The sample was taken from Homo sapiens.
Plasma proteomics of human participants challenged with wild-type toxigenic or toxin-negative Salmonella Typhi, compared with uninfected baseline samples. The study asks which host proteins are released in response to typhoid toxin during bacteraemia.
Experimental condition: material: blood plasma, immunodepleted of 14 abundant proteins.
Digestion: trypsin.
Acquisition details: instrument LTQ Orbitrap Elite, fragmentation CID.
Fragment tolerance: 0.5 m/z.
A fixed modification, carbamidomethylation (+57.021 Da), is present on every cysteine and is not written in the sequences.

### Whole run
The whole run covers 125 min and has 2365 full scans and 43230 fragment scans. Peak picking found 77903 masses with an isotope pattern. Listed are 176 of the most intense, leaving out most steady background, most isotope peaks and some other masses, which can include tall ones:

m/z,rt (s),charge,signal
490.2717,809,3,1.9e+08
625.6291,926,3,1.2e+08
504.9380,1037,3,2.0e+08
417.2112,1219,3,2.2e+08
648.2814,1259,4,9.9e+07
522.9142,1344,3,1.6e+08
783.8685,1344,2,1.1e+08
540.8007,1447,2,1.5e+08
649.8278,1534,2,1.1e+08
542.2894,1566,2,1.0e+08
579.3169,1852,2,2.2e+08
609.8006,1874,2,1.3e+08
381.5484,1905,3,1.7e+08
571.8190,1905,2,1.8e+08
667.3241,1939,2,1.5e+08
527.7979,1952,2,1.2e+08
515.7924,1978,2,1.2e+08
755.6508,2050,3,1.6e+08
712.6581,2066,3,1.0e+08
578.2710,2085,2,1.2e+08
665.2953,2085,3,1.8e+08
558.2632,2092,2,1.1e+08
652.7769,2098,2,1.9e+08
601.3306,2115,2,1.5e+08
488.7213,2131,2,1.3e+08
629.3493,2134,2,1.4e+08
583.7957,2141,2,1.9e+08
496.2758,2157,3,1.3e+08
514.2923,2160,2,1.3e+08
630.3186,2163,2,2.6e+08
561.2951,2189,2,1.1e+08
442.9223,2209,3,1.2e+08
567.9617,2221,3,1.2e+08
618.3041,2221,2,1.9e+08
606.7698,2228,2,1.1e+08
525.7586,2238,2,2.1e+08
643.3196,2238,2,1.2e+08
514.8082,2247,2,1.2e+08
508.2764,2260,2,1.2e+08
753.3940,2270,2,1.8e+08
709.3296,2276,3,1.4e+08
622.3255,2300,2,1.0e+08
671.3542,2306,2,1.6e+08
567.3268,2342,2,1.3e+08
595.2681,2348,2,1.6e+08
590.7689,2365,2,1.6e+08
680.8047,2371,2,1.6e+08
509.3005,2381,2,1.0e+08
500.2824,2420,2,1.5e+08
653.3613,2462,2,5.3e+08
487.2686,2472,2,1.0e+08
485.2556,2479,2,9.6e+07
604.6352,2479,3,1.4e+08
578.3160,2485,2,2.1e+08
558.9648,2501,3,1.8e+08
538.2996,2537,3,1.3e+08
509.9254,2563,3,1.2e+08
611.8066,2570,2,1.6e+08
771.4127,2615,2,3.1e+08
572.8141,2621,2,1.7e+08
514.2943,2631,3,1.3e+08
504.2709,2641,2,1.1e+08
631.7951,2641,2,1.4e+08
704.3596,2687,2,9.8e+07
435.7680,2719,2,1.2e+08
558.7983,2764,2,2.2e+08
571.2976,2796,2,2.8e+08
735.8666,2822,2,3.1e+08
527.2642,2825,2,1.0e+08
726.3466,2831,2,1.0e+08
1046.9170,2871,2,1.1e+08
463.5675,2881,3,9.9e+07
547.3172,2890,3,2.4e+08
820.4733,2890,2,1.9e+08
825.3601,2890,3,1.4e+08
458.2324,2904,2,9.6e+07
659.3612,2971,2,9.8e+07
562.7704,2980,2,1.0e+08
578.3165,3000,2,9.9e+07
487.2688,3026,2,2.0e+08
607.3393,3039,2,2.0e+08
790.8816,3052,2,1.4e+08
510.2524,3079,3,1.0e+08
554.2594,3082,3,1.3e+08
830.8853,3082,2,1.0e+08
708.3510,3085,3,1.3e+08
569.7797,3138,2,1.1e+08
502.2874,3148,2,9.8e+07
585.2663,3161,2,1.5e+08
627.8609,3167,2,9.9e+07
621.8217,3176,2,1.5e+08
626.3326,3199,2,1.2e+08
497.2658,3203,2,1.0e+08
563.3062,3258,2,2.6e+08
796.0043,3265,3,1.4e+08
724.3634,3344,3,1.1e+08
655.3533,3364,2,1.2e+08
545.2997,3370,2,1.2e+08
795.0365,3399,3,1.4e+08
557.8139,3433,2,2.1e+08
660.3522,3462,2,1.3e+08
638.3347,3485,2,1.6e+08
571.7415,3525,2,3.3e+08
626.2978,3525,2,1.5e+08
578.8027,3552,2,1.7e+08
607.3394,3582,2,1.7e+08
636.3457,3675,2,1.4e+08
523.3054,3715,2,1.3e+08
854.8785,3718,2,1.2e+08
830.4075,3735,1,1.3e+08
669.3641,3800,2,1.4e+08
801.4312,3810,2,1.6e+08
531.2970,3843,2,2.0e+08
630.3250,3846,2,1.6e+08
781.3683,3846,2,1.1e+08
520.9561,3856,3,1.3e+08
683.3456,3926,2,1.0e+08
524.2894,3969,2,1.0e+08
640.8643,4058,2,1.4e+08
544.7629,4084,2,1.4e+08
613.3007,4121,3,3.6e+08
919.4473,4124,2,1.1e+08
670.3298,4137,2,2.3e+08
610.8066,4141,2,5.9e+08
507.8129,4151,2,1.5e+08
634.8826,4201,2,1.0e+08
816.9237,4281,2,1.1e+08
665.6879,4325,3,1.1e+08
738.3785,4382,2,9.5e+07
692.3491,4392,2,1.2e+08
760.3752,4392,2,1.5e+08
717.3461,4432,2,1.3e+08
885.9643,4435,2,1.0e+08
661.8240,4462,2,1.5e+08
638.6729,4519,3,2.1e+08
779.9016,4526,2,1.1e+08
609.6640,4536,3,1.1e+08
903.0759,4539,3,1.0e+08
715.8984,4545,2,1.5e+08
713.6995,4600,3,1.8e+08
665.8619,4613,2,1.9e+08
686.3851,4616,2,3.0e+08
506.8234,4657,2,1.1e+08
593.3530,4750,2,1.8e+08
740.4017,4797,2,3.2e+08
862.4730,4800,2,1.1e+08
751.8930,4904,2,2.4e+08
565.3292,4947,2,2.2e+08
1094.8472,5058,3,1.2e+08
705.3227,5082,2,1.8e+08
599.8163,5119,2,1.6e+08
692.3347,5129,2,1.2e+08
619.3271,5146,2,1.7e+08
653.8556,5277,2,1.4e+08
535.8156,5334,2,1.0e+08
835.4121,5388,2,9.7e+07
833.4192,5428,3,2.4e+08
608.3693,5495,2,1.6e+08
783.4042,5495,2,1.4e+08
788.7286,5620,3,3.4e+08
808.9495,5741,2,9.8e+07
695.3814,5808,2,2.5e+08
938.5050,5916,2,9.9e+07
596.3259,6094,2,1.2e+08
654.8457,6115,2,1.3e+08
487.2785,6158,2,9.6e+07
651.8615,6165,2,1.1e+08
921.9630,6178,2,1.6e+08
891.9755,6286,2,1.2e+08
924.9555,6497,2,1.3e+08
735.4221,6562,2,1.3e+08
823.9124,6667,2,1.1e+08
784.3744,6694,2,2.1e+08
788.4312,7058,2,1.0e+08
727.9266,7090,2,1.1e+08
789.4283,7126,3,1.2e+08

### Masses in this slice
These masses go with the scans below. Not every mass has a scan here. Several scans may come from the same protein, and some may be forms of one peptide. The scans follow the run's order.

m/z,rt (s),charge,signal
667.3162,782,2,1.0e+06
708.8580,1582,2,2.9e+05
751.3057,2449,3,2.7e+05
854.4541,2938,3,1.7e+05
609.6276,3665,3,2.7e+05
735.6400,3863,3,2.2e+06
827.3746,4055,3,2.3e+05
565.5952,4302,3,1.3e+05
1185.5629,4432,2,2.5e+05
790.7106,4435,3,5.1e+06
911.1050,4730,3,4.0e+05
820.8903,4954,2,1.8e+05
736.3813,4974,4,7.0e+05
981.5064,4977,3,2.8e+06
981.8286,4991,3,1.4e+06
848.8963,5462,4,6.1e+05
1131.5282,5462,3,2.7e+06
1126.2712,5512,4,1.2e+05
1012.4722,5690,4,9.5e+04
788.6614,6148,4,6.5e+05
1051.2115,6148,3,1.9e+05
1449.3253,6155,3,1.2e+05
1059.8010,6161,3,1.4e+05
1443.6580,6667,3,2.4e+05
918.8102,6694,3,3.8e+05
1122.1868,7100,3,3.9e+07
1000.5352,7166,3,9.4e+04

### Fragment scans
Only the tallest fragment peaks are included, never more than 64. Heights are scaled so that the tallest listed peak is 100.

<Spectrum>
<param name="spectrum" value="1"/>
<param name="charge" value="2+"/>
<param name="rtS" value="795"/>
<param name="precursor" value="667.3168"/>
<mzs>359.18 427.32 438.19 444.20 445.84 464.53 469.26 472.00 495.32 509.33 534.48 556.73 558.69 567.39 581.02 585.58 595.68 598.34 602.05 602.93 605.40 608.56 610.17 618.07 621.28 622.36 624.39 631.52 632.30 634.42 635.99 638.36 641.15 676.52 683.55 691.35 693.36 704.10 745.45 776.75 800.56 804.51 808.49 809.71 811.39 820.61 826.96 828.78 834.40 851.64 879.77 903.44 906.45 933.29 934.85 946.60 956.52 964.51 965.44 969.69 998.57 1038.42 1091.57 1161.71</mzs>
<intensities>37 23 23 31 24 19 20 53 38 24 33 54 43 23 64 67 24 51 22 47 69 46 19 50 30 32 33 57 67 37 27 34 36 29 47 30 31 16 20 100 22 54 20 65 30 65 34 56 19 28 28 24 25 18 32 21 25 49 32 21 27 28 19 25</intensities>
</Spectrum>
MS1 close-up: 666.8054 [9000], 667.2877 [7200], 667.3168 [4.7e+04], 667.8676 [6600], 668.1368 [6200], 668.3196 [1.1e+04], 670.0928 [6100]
Assignments: no ion series assigned
Putative IDs: none found

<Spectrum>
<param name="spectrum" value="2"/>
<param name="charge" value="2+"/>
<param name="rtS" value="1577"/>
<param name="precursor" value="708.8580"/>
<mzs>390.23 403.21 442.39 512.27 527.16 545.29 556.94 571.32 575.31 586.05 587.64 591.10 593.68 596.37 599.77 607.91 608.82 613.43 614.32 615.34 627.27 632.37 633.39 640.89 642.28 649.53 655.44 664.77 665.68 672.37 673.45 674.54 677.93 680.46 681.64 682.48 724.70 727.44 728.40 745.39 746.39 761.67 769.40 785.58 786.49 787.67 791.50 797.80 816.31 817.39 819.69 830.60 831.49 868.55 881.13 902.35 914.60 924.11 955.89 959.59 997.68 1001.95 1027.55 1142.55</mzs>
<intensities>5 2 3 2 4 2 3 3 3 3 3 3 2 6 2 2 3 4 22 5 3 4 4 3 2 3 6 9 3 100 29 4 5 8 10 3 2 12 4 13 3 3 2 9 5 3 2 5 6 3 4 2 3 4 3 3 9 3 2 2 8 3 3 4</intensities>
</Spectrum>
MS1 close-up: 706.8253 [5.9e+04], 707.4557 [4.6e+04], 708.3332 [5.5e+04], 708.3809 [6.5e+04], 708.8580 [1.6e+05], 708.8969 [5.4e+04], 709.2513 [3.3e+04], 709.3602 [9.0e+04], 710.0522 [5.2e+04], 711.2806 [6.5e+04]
Assignments:
m/z 632.37: y5
m/z 745.39: y6 +L
m/z 672.37: b6
m/z 785.58: b7 +L
m/z 614.32: y5-H2O
m/z 727.44: y6-H2O
m/z 1027.55: y9-H2O
m/z 914.60: b8 or y8-NH3
m/z 673.45: b6 iso1
m/z 746.39: y6 iso1
m/z 786.49: b7 iso1
Putative IDs: {"EQNNDALEKSLR": "85%"}
Source protein: Xin actin-binding repeat-containing protein 2 (XIRP2, A4UGR9)

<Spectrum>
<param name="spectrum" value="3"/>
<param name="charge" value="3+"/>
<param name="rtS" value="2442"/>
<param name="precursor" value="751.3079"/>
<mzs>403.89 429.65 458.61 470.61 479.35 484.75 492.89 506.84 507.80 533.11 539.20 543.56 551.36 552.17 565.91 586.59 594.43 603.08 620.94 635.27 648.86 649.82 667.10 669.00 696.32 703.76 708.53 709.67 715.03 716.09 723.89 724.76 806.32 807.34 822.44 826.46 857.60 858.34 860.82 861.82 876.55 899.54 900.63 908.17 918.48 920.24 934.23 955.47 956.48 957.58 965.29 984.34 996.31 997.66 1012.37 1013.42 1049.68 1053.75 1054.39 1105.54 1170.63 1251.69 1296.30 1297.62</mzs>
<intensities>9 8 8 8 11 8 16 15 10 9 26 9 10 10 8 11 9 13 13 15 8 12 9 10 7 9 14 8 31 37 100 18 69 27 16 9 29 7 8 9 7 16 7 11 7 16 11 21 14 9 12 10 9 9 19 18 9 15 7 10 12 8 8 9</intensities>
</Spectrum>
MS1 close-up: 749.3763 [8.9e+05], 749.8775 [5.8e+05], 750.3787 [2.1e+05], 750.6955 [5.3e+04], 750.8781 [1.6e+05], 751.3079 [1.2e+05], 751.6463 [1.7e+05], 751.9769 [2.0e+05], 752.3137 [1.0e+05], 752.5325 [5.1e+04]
Assignments:
m/z 539.20: y4
m/z 806.32: y7 +PGL
m/z 403.89: y7++
m/z 1105.54: y10 +GNQ
m/z 708.53: y12++ +M(+15.99)Y
m/z 984.34: b8
m/z 492.89: b8++
m/z 603.08: b10++ +YG
m/z 723.89: b12++ +NQ
m/z 857.60: b15++ +PGL
m/z 908.17: b16++ +T
m/z 1053.75: b18++ +MC
m/z 858.34: y15-H2O++
m/z 715.03: b12-H2O++
m/z 635.27: y5-NH3 or y11++
m/z 807.34: y7 iso1
Putative IDs: {"MHSM(+31.99)NGFM(+15.99)YGNQPGLTMCK": "35%", "M(+31.99)HSMNGFM(+15.99)YGNQPGLTMCK": "35%", "M(+15.99)HSM(+31.99)NGFMYGNQPGLTMCK": "15%"}
Source protein: Ceruloplasmin (CP, P00450)

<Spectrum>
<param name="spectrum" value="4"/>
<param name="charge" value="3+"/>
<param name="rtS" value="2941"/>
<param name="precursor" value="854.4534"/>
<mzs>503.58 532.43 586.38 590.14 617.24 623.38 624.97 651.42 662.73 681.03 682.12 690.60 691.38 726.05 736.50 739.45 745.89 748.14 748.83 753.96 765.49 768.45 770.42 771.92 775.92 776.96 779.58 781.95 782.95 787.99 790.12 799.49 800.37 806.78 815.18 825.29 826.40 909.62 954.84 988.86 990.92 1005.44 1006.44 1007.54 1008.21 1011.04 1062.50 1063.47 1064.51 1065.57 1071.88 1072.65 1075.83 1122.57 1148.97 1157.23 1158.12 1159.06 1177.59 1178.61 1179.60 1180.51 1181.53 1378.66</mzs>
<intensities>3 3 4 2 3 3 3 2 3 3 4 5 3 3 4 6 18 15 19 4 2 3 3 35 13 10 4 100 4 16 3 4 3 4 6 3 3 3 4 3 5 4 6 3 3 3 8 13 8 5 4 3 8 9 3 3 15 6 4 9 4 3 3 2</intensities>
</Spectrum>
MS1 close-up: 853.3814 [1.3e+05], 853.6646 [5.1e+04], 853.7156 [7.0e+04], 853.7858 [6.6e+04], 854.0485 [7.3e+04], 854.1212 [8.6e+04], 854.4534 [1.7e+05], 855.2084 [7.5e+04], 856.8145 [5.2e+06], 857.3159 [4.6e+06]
Assignments: no ion series assigned
Putative IDs: not identified

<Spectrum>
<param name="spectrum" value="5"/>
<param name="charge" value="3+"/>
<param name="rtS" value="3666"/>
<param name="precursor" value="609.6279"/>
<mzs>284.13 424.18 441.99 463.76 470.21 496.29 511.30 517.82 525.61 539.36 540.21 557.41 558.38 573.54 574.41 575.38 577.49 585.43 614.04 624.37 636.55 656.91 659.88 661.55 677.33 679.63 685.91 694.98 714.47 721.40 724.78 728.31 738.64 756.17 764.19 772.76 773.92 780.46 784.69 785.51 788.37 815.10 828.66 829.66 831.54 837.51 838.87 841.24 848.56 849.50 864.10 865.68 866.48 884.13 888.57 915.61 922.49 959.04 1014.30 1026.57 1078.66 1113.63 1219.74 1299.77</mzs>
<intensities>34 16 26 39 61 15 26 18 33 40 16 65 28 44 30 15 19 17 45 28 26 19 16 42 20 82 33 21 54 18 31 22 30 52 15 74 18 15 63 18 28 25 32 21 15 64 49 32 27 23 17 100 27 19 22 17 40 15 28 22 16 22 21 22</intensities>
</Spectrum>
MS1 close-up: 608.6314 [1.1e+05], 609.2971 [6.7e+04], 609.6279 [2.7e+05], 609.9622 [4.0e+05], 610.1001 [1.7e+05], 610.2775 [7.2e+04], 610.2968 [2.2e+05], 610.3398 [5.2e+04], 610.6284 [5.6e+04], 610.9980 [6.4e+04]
Assignments:
m/z 511.30: y4
m/z 624.37: y5 +L
m/z 738.64: y6 +N
m/z 1026.57: y8 +CQ
m/z 1113.63: y9 +S
m/z 557.41: y9++
m/z 614.04: y10++ +L
m/z 679.63: y11++ +M
m/z 772.76: y12++ +W
m/z 865.68: y14++ +GE
m/z 577.49: y14+++
m/z 284.13: b3 +PGE
m/z 470.21: b4 +W
m/z 714.47: b6 +ML
m/z 784.69: b13++
m/z 841.24: b14++ +L
m/z 721.40: y6-NH3
Putative IDs: {"PGEWMLSCQNLNHLK": "99%"}
Source protein: Ceruloplasmin (CP, P00450)

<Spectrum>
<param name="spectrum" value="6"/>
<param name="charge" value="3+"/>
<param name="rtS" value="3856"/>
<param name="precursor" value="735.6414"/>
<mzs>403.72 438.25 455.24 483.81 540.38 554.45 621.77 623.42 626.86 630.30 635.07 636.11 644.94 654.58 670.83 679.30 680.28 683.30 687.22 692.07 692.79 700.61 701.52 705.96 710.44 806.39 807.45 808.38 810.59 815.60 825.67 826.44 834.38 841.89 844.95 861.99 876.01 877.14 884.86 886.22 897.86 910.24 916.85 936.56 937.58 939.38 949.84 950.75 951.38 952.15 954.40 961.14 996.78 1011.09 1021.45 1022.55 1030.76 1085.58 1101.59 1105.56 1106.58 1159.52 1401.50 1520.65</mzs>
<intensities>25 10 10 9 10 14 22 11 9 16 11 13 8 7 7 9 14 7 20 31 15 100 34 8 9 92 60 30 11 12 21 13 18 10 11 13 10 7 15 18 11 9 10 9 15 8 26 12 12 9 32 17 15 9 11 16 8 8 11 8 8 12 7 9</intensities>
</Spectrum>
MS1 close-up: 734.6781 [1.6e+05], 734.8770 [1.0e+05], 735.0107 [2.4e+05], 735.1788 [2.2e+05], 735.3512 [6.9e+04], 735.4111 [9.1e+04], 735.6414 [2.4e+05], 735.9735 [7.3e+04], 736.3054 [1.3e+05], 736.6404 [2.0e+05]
Assignments:
m/z 438.25: y3 +MCK
m/z 1105.56: y10
m/z 635.07: y11++ +Y
m/z 937.58: b8
m/z 884.86: b16++
m/z 949.84: b17++ +M
m/z 403.72: b7++ or y7++
m/z 700.61: y12++ or b12++
m/z 806.39: y7 or b7
Putative IDs: {"MHSMN(+0.98)GFMYGNQPGLTMCK": "40%", "MHSMNGFMYGN(+0.98)QPGLTMCK": "10%"}
Source protein: Ceruloplasmin (CP, P00450), if the peptide is right

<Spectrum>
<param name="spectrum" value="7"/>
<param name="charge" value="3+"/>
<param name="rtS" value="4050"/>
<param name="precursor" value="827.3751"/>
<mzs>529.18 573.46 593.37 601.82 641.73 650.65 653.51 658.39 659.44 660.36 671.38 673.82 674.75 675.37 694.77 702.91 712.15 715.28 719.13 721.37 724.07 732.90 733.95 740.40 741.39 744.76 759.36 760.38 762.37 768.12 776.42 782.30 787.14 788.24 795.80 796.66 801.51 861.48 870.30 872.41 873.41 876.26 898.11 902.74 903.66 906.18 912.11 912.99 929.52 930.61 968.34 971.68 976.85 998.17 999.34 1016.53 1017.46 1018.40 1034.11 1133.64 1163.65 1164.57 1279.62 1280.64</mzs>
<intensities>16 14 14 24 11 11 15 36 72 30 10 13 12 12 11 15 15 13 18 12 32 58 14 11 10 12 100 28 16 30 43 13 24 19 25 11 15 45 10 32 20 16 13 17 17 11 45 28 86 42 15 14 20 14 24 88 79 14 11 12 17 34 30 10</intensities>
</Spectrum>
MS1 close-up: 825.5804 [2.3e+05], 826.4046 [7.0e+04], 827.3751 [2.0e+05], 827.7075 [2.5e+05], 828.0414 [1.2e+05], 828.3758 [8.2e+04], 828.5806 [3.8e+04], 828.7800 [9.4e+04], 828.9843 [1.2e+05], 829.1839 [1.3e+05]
Assignments:
m/z 529.18: y5
m/z 658.39: y6 +E
m/z 759.36: y7 +T
m/z 872.41: y8 +L
m/z 929.52: y9 +G
m/z 1016.53: y10 +S
m/z 1163.65: y11 +F
m/z 675.37: y13++ +AD
m/z 801.51: b7
m/z 601.82: b11++
m/z 659.44: b12++ +D
m/z 776.42: b14++ +FS
m/z 861.48: b16++ +GL
m/z 912.11: b17++ +T
m/z 1034.11: b19++ +ED
m/z 760.38: y7 iso1
m/z 873.41: y8 iso1
m/z 930.61: y9 iso1
Putative IDs: {"MGIQHAYSENADFSGLTEDN(-17.03)GLK": "70%"}
Source protein: Thyroxine-binding globulin (SERPINA7, P05543), if the peptide is right

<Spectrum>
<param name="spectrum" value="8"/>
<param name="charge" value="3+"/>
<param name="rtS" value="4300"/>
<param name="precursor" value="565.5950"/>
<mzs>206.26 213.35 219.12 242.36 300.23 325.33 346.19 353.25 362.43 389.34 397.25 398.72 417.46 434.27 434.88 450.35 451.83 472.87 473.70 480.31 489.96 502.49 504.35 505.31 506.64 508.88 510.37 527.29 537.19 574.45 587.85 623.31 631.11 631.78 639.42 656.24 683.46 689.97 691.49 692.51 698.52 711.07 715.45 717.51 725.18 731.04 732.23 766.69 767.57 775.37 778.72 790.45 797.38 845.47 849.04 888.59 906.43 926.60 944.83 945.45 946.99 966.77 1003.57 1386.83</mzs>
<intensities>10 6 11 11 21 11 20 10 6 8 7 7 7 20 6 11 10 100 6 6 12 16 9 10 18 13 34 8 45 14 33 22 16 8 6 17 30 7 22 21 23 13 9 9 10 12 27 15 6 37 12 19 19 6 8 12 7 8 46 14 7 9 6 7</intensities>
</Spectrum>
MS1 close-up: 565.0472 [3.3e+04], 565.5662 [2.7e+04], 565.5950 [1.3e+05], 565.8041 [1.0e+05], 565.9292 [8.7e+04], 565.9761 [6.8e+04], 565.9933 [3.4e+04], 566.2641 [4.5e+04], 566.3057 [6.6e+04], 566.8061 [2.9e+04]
Assignments:
m/z 434.27: y4
m/z 505.31: y5 +A
m/z 691.49: y7 +DA
m/z 346.19: y7++
m/z 790.45: y8 +V
m/z 537.19: y11++ +PGQ
m/z 683.46: y14++ +HGV
m/z 623.31: b5
m/z 389.34: b7++ +PG
m/z 631.78: b12++
m/z 732.23: b14++ +MA
Putative IDs: {"(+27.99)-DWHGVPGQVDAAMAGR": "75%"}
Source protein: Vitronectin (VTN, P04004), if the peptide is right

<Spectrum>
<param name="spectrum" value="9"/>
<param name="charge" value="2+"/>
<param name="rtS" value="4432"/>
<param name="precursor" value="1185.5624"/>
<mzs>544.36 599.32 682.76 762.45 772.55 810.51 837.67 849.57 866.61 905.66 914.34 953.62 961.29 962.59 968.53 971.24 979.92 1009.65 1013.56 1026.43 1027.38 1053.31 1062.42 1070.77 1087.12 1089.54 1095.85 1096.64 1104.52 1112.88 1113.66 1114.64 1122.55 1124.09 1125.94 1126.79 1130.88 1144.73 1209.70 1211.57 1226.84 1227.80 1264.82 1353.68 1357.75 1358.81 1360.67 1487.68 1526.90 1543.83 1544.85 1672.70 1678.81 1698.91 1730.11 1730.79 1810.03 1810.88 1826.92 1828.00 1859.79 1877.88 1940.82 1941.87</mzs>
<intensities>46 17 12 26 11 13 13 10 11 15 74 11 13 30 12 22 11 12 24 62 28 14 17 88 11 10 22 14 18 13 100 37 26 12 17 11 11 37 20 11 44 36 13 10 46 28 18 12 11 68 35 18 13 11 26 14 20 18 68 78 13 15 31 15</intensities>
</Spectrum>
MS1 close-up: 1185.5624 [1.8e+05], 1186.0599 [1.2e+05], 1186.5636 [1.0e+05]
Against scan 5, this peptide measures about 543.25 Da heavier. Recurring here: scan 5's y9 and y12++. Shifted by that mass: that scan's b4 to 1013.56 (b9 here).
Assignments:
m/z 866.61: y7
m/z 1113.66: y9 +SC
m/z 1226.84: y10 +L
m/z 1357.75: y11 +M
m/z 1543.83: y12 +W
m/z 772.55: y12++
m/z 1826.92: y15 +PGE
m/z 914.34: y15++
m/z 1940.82: y16 +N
m/z 971.24: y16++
m/z 1070.77: y18++ +AQ
m/z 544.36: b5
m/z 1013.56: b9
m/z 1144.73: b10 +M
m/z 1859.79: b16
m/z 849.57: y7-NH3
m/z 1009.65: y8-NH3
m/z 1209.70: y10-NH3
m/z 1526.90: y12-NH3
m/z 1810.03: y15-NH3
m/z 810.51: b8-NH3
m/z 1487.68: b13-NH3
m/z 1114.64: y9 iso1
m/z 1227.80: y10 iso1
m/z 1358.81: y11 iso1
m/z 1544.85: y12 iso1
m/z 1810.88: y15-NH3 iso1
m/z 1828.00: y15 iso1
m/z 1941.87: y16 iso1
Putative IDs: {"MVAQNPGEWMLSCQNLNHLK": "99%"}
Source protein: Ceruloplasmin (CP, P00450)

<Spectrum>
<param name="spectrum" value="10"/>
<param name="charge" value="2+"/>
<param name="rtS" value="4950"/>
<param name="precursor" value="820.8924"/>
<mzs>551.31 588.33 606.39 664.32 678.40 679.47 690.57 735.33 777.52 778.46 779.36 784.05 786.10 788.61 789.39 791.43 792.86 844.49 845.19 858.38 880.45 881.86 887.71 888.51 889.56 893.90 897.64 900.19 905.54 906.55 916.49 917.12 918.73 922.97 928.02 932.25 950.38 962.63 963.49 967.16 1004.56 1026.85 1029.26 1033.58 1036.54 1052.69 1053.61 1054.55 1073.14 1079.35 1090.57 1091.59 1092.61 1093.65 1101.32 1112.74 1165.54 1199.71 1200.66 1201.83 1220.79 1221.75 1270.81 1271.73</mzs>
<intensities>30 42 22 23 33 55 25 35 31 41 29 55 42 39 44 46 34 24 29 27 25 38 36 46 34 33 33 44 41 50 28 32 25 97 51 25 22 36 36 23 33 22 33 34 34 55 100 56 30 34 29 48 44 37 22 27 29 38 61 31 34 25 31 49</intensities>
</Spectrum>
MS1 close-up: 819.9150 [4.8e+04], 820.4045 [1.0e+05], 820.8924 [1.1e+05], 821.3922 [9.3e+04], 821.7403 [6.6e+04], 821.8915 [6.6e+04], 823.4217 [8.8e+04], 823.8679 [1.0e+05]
Assignments:
m/z 551.31: y4
m/z 679.47: y5 +Q
m/z 778.46: y6 +V
m/z 906.55: y7 +Q
m/z 1053.61: y8 +F
m/z 1200.66: y9 +F
m/z 1271.73: y10 +A
m/z 588.33: b6
m/z 962.63: b9 +FQV
m/z 1090.57: b10 +Q
m/z 1054.55: y8 iso1
m/z 1201.83: y9 iso1
Putative IDs: {"AGLQAFFQVQECN(+0.98)K": "75%", "AGLQAFFQVQ(+0.98)ECNK": "20%"}
Source protein: Ceruloplasmin (CP, P00450)

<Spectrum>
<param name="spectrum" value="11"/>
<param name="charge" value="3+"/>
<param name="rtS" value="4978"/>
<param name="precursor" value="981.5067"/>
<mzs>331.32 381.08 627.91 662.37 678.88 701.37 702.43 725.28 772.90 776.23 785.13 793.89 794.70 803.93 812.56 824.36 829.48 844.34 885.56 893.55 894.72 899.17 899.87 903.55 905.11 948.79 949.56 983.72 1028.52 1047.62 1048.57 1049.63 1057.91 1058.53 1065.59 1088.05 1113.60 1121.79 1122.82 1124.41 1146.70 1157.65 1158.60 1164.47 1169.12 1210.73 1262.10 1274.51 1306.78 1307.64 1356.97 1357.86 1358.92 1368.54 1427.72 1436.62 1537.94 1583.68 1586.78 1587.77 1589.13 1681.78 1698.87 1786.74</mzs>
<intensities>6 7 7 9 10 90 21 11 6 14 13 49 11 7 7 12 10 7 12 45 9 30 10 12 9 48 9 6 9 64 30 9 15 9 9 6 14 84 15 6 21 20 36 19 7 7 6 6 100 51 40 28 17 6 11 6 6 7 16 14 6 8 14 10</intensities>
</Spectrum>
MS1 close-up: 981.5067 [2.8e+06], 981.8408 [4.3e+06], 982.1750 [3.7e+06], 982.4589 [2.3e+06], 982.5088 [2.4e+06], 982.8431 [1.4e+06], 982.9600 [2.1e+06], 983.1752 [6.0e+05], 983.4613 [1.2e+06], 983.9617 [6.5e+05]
Assignments:
m/z 331.32: y3 +PSK
m/z 701.37: y6 +PCI
m/z 829.48: y7 +Q
m/z 1047.62: y9 +AF
m/z 1146.70: y10 +V
m/z 1356.97: y12 +PL
m/z 678.88: y12++
m/z 1427.72: y13 +A
m/z 893.55: y16++ +PCT
m/z 1088.05: y20++
m/z 1157.65: b11
m/z 627.91: b12++ +P
m/z 1586.78: b15 +CTA
m/z 793.89: b15++
m/z 899.17: b17++ +PL
m/z 948.79: b18++ +V
m/z 1057.91: b20++ +AF
m/z 1121.79: b21++ +Q
m/z 1306.78: b24++ +PCI
m/z 812.56: y7-NH3
m/z 785.13: b15-H2O++
m/z 702.43: y6 iso1
m/z 1048.57: y9 iso1
m/z 1357.86: y12 iso1
m/z 1587.77: b15 iso1
Putative IDs: {"SVLRPSQFGGQPCTAPLVAFQPCIPSK": "90%"}
Source protein: Complement component C6 (C6, P13671)

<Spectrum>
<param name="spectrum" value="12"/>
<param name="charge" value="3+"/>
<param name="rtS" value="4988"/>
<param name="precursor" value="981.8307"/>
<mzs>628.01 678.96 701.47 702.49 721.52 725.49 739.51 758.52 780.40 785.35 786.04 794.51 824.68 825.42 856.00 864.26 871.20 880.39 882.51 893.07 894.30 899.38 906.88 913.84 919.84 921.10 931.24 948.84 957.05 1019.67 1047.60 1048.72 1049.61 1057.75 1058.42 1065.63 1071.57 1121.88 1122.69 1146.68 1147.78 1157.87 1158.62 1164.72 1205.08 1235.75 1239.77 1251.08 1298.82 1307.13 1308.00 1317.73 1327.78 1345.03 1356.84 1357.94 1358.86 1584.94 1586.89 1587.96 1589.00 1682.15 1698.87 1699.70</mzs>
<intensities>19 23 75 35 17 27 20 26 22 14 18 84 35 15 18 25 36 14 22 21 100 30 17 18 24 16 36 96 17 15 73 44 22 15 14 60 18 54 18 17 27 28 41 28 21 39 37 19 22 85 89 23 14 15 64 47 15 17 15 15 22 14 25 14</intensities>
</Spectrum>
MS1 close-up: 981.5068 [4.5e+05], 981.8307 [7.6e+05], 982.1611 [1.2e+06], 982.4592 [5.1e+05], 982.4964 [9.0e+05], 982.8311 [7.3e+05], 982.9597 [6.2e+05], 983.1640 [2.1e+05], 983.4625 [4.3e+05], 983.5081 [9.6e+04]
Assignments:
m/z 701.47: y6
m/z 1047.60: y9 +AFQ
m/z 1146.68: y10 +V
m/z 1356.84: y12 +PL
m/z 678.96: y12++
m/z 882.51: y24+++
m/z 1158.62: b11
m/z 794.51: b15++
m/z 899.38: b17++ +PL
m/z 948.84: b18++ +V
m/z 1058.42: b20++ +AF
m/z 1251.08: b23++ +QPC
m/z 1307.13: b24++ +I
m/z 702.49: y6 iso1
m/z 1048.72: y9 iso1
m/z 1357.94: y12 iso1
Putative IDs: {"SVLRPSQFGGQ(+0.98)PCTAPLVAFQPCIPSK": "40%", "SVLRPSQ(+0.98)FGGQPCTAPLVAFQPCIPSK": "35%"}
Source protein: Complement component C6 (C6, P13671), if the peptide is right

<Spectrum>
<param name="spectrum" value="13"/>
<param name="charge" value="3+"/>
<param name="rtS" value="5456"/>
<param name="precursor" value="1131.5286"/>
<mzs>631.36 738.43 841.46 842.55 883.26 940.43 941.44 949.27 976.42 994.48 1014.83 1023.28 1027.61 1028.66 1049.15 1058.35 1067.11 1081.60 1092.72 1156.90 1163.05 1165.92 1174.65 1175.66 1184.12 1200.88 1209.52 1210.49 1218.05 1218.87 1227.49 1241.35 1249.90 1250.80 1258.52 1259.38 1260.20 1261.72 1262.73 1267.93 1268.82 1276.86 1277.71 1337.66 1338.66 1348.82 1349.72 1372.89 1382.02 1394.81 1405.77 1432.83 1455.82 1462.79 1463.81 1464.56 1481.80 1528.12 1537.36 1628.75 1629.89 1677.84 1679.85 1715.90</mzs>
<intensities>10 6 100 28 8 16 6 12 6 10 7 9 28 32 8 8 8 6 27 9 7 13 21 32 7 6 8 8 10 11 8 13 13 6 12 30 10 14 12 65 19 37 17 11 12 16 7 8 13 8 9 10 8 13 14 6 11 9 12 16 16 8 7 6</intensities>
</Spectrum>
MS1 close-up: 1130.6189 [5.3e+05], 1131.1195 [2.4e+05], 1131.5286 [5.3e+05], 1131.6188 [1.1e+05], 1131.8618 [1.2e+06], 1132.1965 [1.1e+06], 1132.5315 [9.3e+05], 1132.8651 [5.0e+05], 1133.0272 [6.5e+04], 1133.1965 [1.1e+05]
Assignments:
m/z 631.36: y5
m/z 841.46: y7 +PI
m/z 940.43: y8 +V
m/z 1027.61: y9 +S
m/z 1174.65: y10 +F
m/z 1261.72: y11 +S
m/z 1348.82: y12 +S
m/z 1405.77: y13 +G
m/z 1462.79: y14 +G
m/z 1677.84: y16 +SQ
m/z 883.26: y17++ +S
m/z 1028.66: y20++ +GSF
m/z 1092.72: y21++ +Q
m/z 1156.90: y22++ +Q
m/z 1081.60: b10
m/z 1209.52: b11 +Q
m/z 1337.66: b12 +Q
m/z 1481.80: b14 +GS
m/z 1628.75: b15 +F
m/z 1715.90: b16 +S
m/z 994.48: b19++ +SQG
m/z 1023.28: b20++ +G
m/z 1227.49: b24++
m/z 1276.86: b25++ +V
m/z 1382.02: b27++ +PI
m/z 1218.05: b24-H2O++
m/z 1372.89: b27-H2O++
m/z 842.55: y7 iso1
m/z 941.44: y8 iso1
m/z 1210.49: b11 iso1
m/z 1262.73: y11 iso1
m/z 1349.72: y12 iso1
m/z 1629.89: b15 iso1
Putative IDs: {"DLTSLGHNENQQGSFSSQGGSSFSVPIFYSSK": "99%"}
Source protein: Complement component C6 (C6, P13671)

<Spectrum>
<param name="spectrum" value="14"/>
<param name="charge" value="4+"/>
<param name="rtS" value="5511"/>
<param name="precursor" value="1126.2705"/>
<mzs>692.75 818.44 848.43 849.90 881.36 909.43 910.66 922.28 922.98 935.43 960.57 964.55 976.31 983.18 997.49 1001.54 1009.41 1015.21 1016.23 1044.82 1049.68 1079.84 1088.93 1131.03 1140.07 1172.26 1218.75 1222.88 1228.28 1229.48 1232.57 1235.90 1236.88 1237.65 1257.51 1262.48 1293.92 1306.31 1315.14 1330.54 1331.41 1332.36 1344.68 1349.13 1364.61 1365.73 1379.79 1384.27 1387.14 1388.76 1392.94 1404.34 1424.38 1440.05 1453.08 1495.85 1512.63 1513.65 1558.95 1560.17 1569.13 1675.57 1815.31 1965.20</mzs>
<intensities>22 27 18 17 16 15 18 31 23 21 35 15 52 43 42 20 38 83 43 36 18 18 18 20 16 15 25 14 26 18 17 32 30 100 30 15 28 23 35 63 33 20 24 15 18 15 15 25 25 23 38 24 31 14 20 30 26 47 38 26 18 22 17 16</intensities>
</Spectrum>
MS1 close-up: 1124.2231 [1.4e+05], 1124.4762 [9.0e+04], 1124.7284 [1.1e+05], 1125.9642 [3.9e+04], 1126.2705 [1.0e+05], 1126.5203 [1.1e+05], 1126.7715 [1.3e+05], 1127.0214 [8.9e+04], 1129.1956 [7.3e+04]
Assignments:
m/z 1009.41: y9
m/z 1512.63: y13
m/z 1131.03: y20++
m/z 1330.54: y23++ +WPD
m/z 818.44: b7
m/z 1344.68: b12
m/z 1558.95: b14 +TL
m/z 848.43: b15++ +H
m/z 922.28: b16++ +M(+15.99)
m/z 1015.21: b17++ +W
m/z 1235.90: b21++
m/z 1315.14: b23++ +GT
m/z 1388.76: b24++ +F
m/z 997.49: b26+++ +NV
m/z 1306.31: b23-H2O++
m/z 1379.79: b24-H2O++
Putative IDs: {"RDTANLFPQTSLTLHM(+15.99)WPDTEGTFNVECLTTDHYTGGMK isolated at M+1": "75%", "RDTANLFPQTSLTLHM(+15.99)WPDTEGTFN(+0.98)VECLTTDHYTGGMK": "5%"}
Source protein: Ceruloplasmin (CP, P00450)

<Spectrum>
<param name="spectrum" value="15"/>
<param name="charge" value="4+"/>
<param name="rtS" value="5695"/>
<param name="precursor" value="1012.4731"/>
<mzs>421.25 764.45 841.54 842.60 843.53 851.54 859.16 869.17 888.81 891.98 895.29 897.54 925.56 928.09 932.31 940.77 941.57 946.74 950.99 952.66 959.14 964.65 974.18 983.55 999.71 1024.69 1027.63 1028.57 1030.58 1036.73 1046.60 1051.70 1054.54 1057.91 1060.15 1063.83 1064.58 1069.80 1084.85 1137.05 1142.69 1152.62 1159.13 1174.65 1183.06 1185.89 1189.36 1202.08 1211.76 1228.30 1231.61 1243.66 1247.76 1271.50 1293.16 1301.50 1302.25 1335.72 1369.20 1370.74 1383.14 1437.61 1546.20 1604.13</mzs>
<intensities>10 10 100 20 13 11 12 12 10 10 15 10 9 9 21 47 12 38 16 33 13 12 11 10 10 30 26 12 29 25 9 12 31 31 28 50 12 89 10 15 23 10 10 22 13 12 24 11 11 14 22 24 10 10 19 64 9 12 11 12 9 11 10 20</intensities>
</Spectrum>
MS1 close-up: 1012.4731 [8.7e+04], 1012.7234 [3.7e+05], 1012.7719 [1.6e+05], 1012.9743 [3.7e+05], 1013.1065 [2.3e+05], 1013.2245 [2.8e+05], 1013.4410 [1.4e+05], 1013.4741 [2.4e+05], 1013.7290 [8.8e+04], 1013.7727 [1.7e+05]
Relative to scan 13, this peptide measures about 654.30 Da heavier. Shared peaks include scan 13's y7, y8, y9 and y10. Moved by the same mass, divided by the ion's charge: that scan's b25++ to 1604.13 (b30++ here).
Assignments:
m/z 841.54: y7
m/z 940.77: y8 +V
m/z 1027.63: y9 +S
m/z 1174.65: y10 +F
m/z 1185.89: b21++
m/z 1293.16: b23++ +SQ
m/z 1437.61: b27++
m/z 1036.73: b29+++ +FS
m/z 1604.13: b30++ +V
m/z 1069.80: b30+++
m/z 1243.66: y11-H2O
m/z 1054.54: b9-NH3
m/z 842.60: y7 iso1
m/z 941.57: y8 iso1
Putative IDs: {"TDFYKDLTSLGHNENQQGSFSSQGGSSFSVPIFYSSK": "90%"}
Source protein: Complement component C6 (C6, P13671)

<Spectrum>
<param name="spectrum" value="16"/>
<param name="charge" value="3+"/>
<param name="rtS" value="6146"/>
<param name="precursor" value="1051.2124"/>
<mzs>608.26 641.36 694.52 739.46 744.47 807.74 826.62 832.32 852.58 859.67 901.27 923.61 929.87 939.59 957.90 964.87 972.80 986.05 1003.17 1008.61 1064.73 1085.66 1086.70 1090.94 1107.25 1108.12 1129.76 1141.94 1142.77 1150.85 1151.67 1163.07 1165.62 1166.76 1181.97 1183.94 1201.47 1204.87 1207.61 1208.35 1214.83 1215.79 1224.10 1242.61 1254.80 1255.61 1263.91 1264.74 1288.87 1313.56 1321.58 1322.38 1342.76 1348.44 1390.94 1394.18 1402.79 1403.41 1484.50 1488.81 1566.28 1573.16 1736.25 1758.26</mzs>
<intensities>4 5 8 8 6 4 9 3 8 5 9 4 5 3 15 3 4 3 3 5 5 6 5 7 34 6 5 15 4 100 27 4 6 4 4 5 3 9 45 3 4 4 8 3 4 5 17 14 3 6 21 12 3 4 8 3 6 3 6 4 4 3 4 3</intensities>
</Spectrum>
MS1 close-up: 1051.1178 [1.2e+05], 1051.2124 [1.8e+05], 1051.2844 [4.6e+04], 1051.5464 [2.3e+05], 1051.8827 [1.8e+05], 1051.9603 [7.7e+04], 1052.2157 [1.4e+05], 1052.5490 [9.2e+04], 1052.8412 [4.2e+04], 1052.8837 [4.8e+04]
Assignments:
m/z 744.47: y7
m/z 859.67: y8 +D
m/z 1085.66: y10 +LL
m/z 1214.83: y11 +E
m/z 1342.76: y12 +K
m/z 901.27: y16++
m/z 957.90: y17++ +I
m/z 1107.25: y20++ +SPD
m/z 1150.85: y21++ +S
m/z 1207.61: y22++ +I
m/z 1263.91: y23++ +L
m/z 1321.58: y24++ +D
m/z 1402.79: y25++ +Y
m/z 1484.50: y26++ +Y
m/z 739.46: b6
m/z 852.58: b7 +I
m/z 939.59: b8 +S
m/z 1204.87: b21++
m/z 1390.94: b25++
m/z 1141.94: y21-H2O++
m/z 1008.61: b9-H2O
Putative IDs: {"ALYYDLISSPDIHGTYKELLDTVTAPQK": "99%"}
Source protein: Pigment epithelium-derived factor (SERPINF1, P36955)

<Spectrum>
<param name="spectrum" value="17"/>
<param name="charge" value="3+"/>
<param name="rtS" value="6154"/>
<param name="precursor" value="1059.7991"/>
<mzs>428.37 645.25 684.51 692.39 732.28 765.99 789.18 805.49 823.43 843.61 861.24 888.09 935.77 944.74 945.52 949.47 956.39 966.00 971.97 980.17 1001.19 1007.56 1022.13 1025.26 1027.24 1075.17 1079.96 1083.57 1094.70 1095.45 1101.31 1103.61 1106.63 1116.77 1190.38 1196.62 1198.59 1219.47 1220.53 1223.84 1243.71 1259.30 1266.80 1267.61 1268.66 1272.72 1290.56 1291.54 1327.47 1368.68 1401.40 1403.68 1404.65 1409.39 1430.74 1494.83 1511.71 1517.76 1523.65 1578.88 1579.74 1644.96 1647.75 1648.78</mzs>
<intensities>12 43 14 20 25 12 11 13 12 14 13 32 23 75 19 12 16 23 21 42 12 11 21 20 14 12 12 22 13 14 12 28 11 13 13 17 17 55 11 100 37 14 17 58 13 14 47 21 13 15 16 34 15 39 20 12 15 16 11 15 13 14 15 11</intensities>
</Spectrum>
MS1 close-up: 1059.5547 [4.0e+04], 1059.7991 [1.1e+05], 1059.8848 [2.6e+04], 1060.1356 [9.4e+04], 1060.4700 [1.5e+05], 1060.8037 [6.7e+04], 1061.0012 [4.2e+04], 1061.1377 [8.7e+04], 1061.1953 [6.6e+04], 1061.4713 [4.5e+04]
Assignments:
m/z 645.25: y7
m/z 732.28: y8 +S
m/z 1219.47: y12
m/z 1290.56: y13 +A
m/z 1403.68: y14 +L
m/z 1647.75: y16 +ML
m/z 692.39: b6
m/z 1103.61: b10
m/z 684.51: b12++ +YT
m/z 765.99: b13++ +Y
m/z 888.09: b15++ +ML
m/z 944.74: b16++ +L
m/z 980.17: b17++ +A
m/z 1223.84: b21++
m/z 1494.83: b27++
m/z 1220.53: y12 iso1
m/z 1291.54: y13 iso1
m/z 1404.65: y14 iso1
m/z 1648.78: y16 iso1
Putative IDs: {"ADDKVYPGEQYTYMLLATEEQSPGEGDGN": "99%"}
Source protein: Ceruloplasmin (CP, P00450)

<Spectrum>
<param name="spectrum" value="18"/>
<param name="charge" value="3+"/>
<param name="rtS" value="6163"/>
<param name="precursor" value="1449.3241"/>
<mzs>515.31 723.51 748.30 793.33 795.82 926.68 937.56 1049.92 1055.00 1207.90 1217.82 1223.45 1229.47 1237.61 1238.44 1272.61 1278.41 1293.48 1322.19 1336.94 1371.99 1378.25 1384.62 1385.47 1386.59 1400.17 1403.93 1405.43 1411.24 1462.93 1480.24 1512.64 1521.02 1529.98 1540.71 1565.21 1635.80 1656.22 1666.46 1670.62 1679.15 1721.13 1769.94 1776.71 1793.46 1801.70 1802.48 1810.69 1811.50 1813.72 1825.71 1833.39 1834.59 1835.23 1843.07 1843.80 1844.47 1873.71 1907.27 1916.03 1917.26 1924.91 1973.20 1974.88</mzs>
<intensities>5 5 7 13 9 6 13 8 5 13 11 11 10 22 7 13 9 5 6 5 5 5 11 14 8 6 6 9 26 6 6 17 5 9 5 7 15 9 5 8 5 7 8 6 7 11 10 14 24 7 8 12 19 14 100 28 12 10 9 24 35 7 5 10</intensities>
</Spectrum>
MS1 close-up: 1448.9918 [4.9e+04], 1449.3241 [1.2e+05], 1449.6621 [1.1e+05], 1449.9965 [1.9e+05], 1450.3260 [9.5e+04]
Assignments:
m/z 793.33: y7
m/z 1223.45: y11
m/z 1512.64: y13 +EC
m/z 1403.93: y24++
m/z 1635.80: y28++
m/z 1679.15: y29++ +S
m/z 1916.03: y33++
m/z 515.31: b5
m/z 1776.71: b31++
m/z 1833.39: y32-H2O++
m/z 1272.61: b12-NH3
m/z 1384.62: b13-H2O
Putative IDs: {"DTANLFPQTSLTLHM(+15.99)WPDTEGTFNVECLTTDHYTGGMK isolated at M+1": "30%", "DTANLFPQTSLTLHM(+15.99)WPDTEGTFN(+0.98)VECLTTDHYTGGMK": "20%", "DTANLFPQ(+0.98)TSLTLHM(+15.99)WPDTEGTFNVECLTTDHYTGGMK": "10%"}
Source protein: Ceruloplasmin (CP, P00450), if the peptide is right

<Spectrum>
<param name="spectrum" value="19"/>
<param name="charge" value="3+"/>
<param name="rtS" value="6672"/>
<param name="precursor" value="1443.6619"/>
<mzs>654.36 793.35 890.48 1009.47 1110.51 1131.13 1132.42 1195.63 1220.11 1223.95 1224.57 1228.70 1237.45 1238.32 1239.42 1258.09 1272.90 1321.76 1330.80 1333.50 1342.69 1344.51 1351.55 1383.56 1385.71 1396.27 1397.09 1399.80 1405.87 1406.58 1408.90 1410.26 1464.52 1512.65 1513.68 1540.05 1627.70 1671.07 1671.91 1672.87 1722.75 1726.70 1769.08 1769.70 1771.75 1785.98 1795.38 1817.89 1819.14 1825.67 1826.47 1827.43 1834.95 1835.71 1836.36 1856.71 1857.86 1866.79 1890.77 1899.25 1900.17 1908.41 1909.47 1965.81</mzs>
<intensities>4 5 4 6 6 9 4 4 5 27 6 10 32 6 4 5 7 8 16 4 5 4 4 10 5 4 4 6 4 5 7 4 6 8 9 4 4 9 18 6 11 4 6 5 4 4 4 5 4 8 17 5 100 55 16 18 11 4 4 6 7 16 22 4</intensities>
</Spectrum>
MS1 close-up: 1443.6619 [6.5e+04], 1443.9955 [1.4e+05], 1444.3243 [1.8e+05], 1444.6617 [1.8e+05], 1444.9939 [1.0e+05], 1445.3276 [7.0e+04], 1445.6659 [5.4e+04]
Assignments:
m/z 793.35: y7
m/z 1009.47: y9 +TD
m/z 1110.51: y10 +T
m/z 1383.56: y12 +CL
m/z 1512.65: y13 +E
m/z 1131.13: y20++
m/z 1237.45: y22++ +PD
m/z 1627.70: y28++
m/z 1785.98: y31++ +QTS
m/z 1856.71: b16
m/z 1769.08: b31++
m/z 890.48: y8-H2O
m/z 1385.71: b13-NH3
m/z 1671.07: y29++ or b15
m/z 1513.68: y13 iso1
m/z 1857.86: b16 iso1
Putative IDs: {"DTANLFPQTSLTLHMWPDTEGTFNVECLTTDHYTGGMK": "90%"}
Source protein: Ceruloplasmin (CP, P00450)

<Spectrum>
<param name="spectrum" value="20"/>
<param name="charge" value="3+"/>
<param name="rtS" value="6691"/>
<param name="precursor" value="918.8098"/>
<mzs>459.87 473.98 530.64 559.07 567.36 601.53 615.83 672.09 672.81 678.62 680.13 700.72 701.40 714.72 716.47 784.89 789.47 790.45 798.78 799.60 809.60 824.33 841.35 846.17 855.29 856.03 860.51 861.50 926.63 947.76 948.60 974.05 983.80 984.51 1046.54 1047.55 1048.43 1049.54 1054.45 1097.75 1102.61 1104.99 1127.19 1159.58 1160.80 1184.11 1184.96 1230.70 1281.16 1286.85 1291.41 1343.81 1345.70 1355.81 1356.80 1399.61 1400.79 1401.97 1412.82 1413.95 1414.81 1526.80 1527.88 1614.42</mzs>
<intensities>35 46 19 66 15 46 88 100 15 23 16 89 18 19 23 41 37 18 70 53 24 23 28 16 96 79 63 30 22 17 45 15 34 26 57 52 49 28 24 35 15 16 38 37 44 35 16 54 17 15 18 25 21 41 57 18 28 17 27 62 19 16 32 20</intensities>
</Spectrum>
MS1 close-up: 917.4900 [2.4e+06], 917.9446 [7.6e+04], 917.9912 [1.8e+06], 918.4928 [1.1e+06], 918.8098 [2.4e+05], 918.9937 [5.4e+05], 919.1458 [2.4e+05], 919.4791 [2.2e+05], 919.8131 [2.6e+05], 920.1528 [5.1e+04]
Assignments:
m/z 789.47: y7
m/z 860.51: y8 +A
m/z 1046.54: y9 +W
m/z 1159.58: y10 +I
m/z 1355.81: y12 +PV
m/z 678.62: y12++
m/z 1412.82: y13 +G
m/z 1102.61: y20++
m/z 473.98: b8++
m/z 530.64: b9++ +L
m/z 559.07: b10++ +G
m/z 672.09: b12++ +IL
m/z 1399.61: b13 +G
m/z 700.72: b13++
m/z 798.78: b15++ +PV
m/z 855.29: b16++ +I
m/z 983.80: b18++ +WA
m/z 1097.75: b20++ +EV
m/z 846.17: b16-H2O++
m/z 790.45: y7 iso1
m/z 861.50: y8 iso1
Putative IDs: {"ERGPE(-18.01)EEHLGILGPVIWAEVGDTIR": "40%", "E(-18.01)RGPEEEHLGILGPVIWAEVGDTIR": "40%", "ERGPEE(-18.01)EHLGILGPVIWAEVGDTIR": "5%"}
Source protein: Ceruloplasmin (CP, P00450)

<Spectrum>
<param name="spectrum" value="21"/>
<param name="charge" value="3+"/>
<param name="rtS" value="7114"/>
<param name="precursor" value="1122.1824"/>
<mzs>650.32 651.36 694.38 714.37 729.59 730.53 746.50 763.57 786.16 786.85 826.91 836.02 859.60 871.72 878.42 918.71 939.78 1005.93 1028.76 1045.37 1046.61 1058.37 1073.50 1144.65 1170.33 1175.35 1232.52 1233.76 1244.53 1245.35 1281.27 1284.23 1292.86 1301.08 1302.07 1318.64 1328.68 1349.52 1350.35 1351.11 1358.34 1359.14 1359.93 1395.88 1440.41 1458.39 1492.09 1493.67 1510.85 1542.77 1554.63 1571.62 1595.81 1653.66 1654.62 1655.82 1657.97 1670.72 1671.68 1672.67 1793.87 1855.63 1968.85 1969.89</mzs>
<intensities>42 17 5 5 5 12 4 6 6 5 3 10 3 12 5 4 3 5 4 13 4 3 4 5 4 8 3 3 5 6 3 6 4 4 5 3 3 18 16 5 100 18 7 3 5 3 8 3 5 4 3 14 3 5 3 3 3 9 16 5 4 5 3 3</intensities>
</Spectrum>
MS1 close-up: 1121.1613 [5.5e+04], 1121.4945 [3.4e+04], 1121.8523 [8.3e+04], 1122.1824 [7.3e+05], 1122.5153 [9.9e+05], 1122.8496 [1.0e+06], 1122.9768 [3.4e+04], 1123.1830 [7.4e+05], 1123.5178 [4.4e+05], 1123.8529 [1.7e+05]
Assignments:
m/z 650.32: y5
m/z 763.57: y6 +L
m/z 1232.52: y10
m/z 1395.88: y11 +Y
m/z 1510.85: y12 +D
m/z 1793.87: y15 +VAI
m/z 1058.37: b9
m/z 1571.62: b14
m/z 1670.72: b15 +V
m/z 836.02: b15++
m/z 871.72: b16++ +A
m/z 1244.53: b22++
m/z 1358.34: b24++ +NL
m/z 1493.67: y12-NH3
m/z 1170.33: b10-NH3
m/z 1554.63: b14-NH3
m/z 1349.52: b24-H2O++ or b24-NH3++
m/z 651.36: y5 iso1
Putative IDs: {"QPN(+0.98)CDDPETEEAALVAIDYINQNLPWGYK": "80%", "Q(+0.98)PNCDDPETEEAALVAIDYINQNLPWGYK": "5%"}
Source protein: Alpha-2-HS-glycoprotein (AHSG, P02765)

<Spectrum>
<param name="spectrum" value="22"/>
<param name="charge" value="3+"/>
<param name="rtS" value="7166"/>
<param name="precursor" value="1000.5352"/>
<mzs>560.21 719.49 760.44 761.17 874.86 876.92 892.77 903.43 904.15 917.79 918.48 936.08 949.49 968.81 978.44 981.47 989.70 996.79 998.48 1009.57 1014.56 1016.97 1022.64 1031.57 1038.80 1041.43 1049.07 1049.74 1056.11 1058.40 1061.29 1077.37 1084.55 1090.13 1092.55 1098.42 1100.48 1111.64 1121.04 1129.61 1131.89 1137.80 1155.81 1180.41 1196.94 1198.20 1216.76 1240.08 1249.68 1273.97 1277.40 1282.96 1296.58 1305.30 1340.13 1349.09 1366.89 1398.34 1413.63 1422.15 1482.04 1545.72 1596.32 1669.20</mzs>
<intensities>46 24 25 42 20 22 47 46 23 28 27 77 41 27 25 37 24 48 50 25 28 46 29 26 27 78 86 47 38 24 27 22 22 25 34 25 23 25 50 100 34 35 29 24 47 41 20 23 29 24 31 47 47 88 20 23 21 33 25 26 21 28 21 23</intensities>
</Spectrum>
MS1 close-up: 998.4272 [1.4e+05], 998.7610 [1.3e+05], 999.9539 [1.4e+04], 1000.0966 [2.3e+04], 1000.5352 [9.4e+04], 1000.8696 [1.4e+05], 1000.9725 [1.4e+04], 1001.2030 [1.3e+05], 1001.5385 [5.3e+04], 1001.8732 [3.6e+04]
Assignments:
m/z 560.21: y5
m/z 760.44: y7 +SL
m/z 1031.57: y10 +SAL
m/z 892.77: y18++
m/z 936.08: y19++ +S
m/z 1049.07: y21++ +LL
m/z 1155.81: y23++ +NV
m/z 1305.30: y26++ +PTT
m/z 903.43: b9
m/z 1129.61: b11 +LL
m/z 1216.76: b12 +S
m/z 1121.04: b23++
m/z 1413.63: b29++
m/z 1014.56: y10-NH3
m/z 998.48: b10-H2O
m/z 1111.64: b11-H2O or b23-H2O++
m/z 1349.09: y27++ or b28++
Putative IDs: {"(+27.99)-SSTSPTTNVLLSPLSVATALSALSLGAEQR": "35%"}
Source protein: Pigment epithelium-derived factor (SERPINF1, P36955), if the peptide is right

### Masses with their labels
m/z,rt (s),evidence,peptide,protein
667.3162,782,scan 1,unknown,-
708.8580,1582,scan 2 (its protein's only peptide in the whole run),EQNNDALEKSLR,XIRP2 (rests on one peptide)
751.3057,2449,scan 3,MHSM(+31.99)NGFM(+15.99)YGNQPGLTMCK (site uncertain),CP
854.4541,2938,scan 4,unknown,-
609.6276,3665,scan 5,PGEWMLSCQNLNHLK,CP
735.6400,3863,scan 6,MHSMN(+0.98)GFMYGNQPGLTMCK (only a guess),"CP, if the peptide is right"
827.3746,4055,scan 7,MGIQHAYSENADFSGLTEDN(-17.03)GLK (uncertain),"SERPINA7, if the peptide is right"
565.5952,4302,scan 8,(+27.99)-DWHGVPGQVDAAMAGR (uncertain),"VTN, if the peptide is right"
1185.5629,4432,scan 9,MVAQNPGEWMLSCQNLNHLK,CP
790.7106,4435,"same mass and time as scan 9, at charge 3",MVAQNPGEWMLSCQNLNHLK,CP
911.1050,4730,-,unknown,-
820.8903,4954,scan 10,AGLQAFFQVQECN(+0.98)K (site uncertain),CP
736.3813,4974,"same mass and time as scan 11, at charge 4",SVLRPSQFGGQPCTAPLVAFQPCIPSK,C6
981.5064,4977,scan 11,SVLRPSQFGGQPCTAPLVAFQPCIPSK,C6
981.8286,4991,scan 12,SVLRPSQFGGQ(+0.98)PCTAPLVAFQPCIPSK (only a guess),"C6, if the peptide is right"
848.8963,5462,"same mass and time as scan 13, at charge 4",DLTSLGHNENQQGSFSSQGGSSFSVPIFYSSK,C6
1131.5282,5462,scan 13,DLTSLGHNENQQGSFSSQGGSSFSVPIFYSSK,C6
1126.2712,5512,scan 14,RDTANLFPQTSLTLHM(+15.99)WPDTEGTFNVECLTTDHYTGGMK isolated at M+1 (uncertain),CP
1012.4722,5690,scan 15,TDFYKDLTSLGHNENQQGSFSSQGGSSFSVPIFYSSK,C6
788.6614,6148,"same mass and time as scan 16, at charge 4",ALYYDLISSPDIHGTYKELLDTVTAPQK,SERPINF1
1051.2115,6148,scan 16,ALYYDLISSPDIHGTYKELLDTVTAPQK,SERPINF1
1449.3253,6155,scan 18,DTANLFPQTSLTLHM(+15.99)WPDTEGTFNVECLTTDHYTGGMK isolated at M+1 (only a guess),"CP, if the peptide is right"
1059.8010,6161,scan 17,ADDKVYPGEQYTYMLLATEEQSPGEGDGN,CP
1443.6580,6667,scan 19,DTANLFPQTSLTLHMWPDTEGTFNVECLTTDHYTGGMK,CP
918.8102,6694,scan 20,ERGPE(-18.01)EEHLGILGPVIWAEVGDTIR (site uncertain),CP
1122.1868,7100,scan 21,QPN(+0.98)CDDPETEEAALVAIDYINQNLPWGYK (site uncertain),AHSG
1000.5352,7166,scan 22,(+27.99)-SSTSPTTNVLLSPLSVATALSALSLGAEQR (only a guess),"SERPINF1, if the peptide is right"

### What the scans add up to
- Scans 3, 5, 9, 10, 14, 17, 19 and 20: 8 peptides of Ceruloplasmin (CP, P00450). These scans cover residues 145-173, 326-359, 438-462, 620-638 and 672-710 of its 1065 residues. Scans 6 and 18 may belong here too.
- Scans 11, 13 and 15: 3 peptides of Complement component C6 (C6, P13671). These scans cover residues 105-131 and 252-288 of its 934 residues. Scan 12 may belong here too.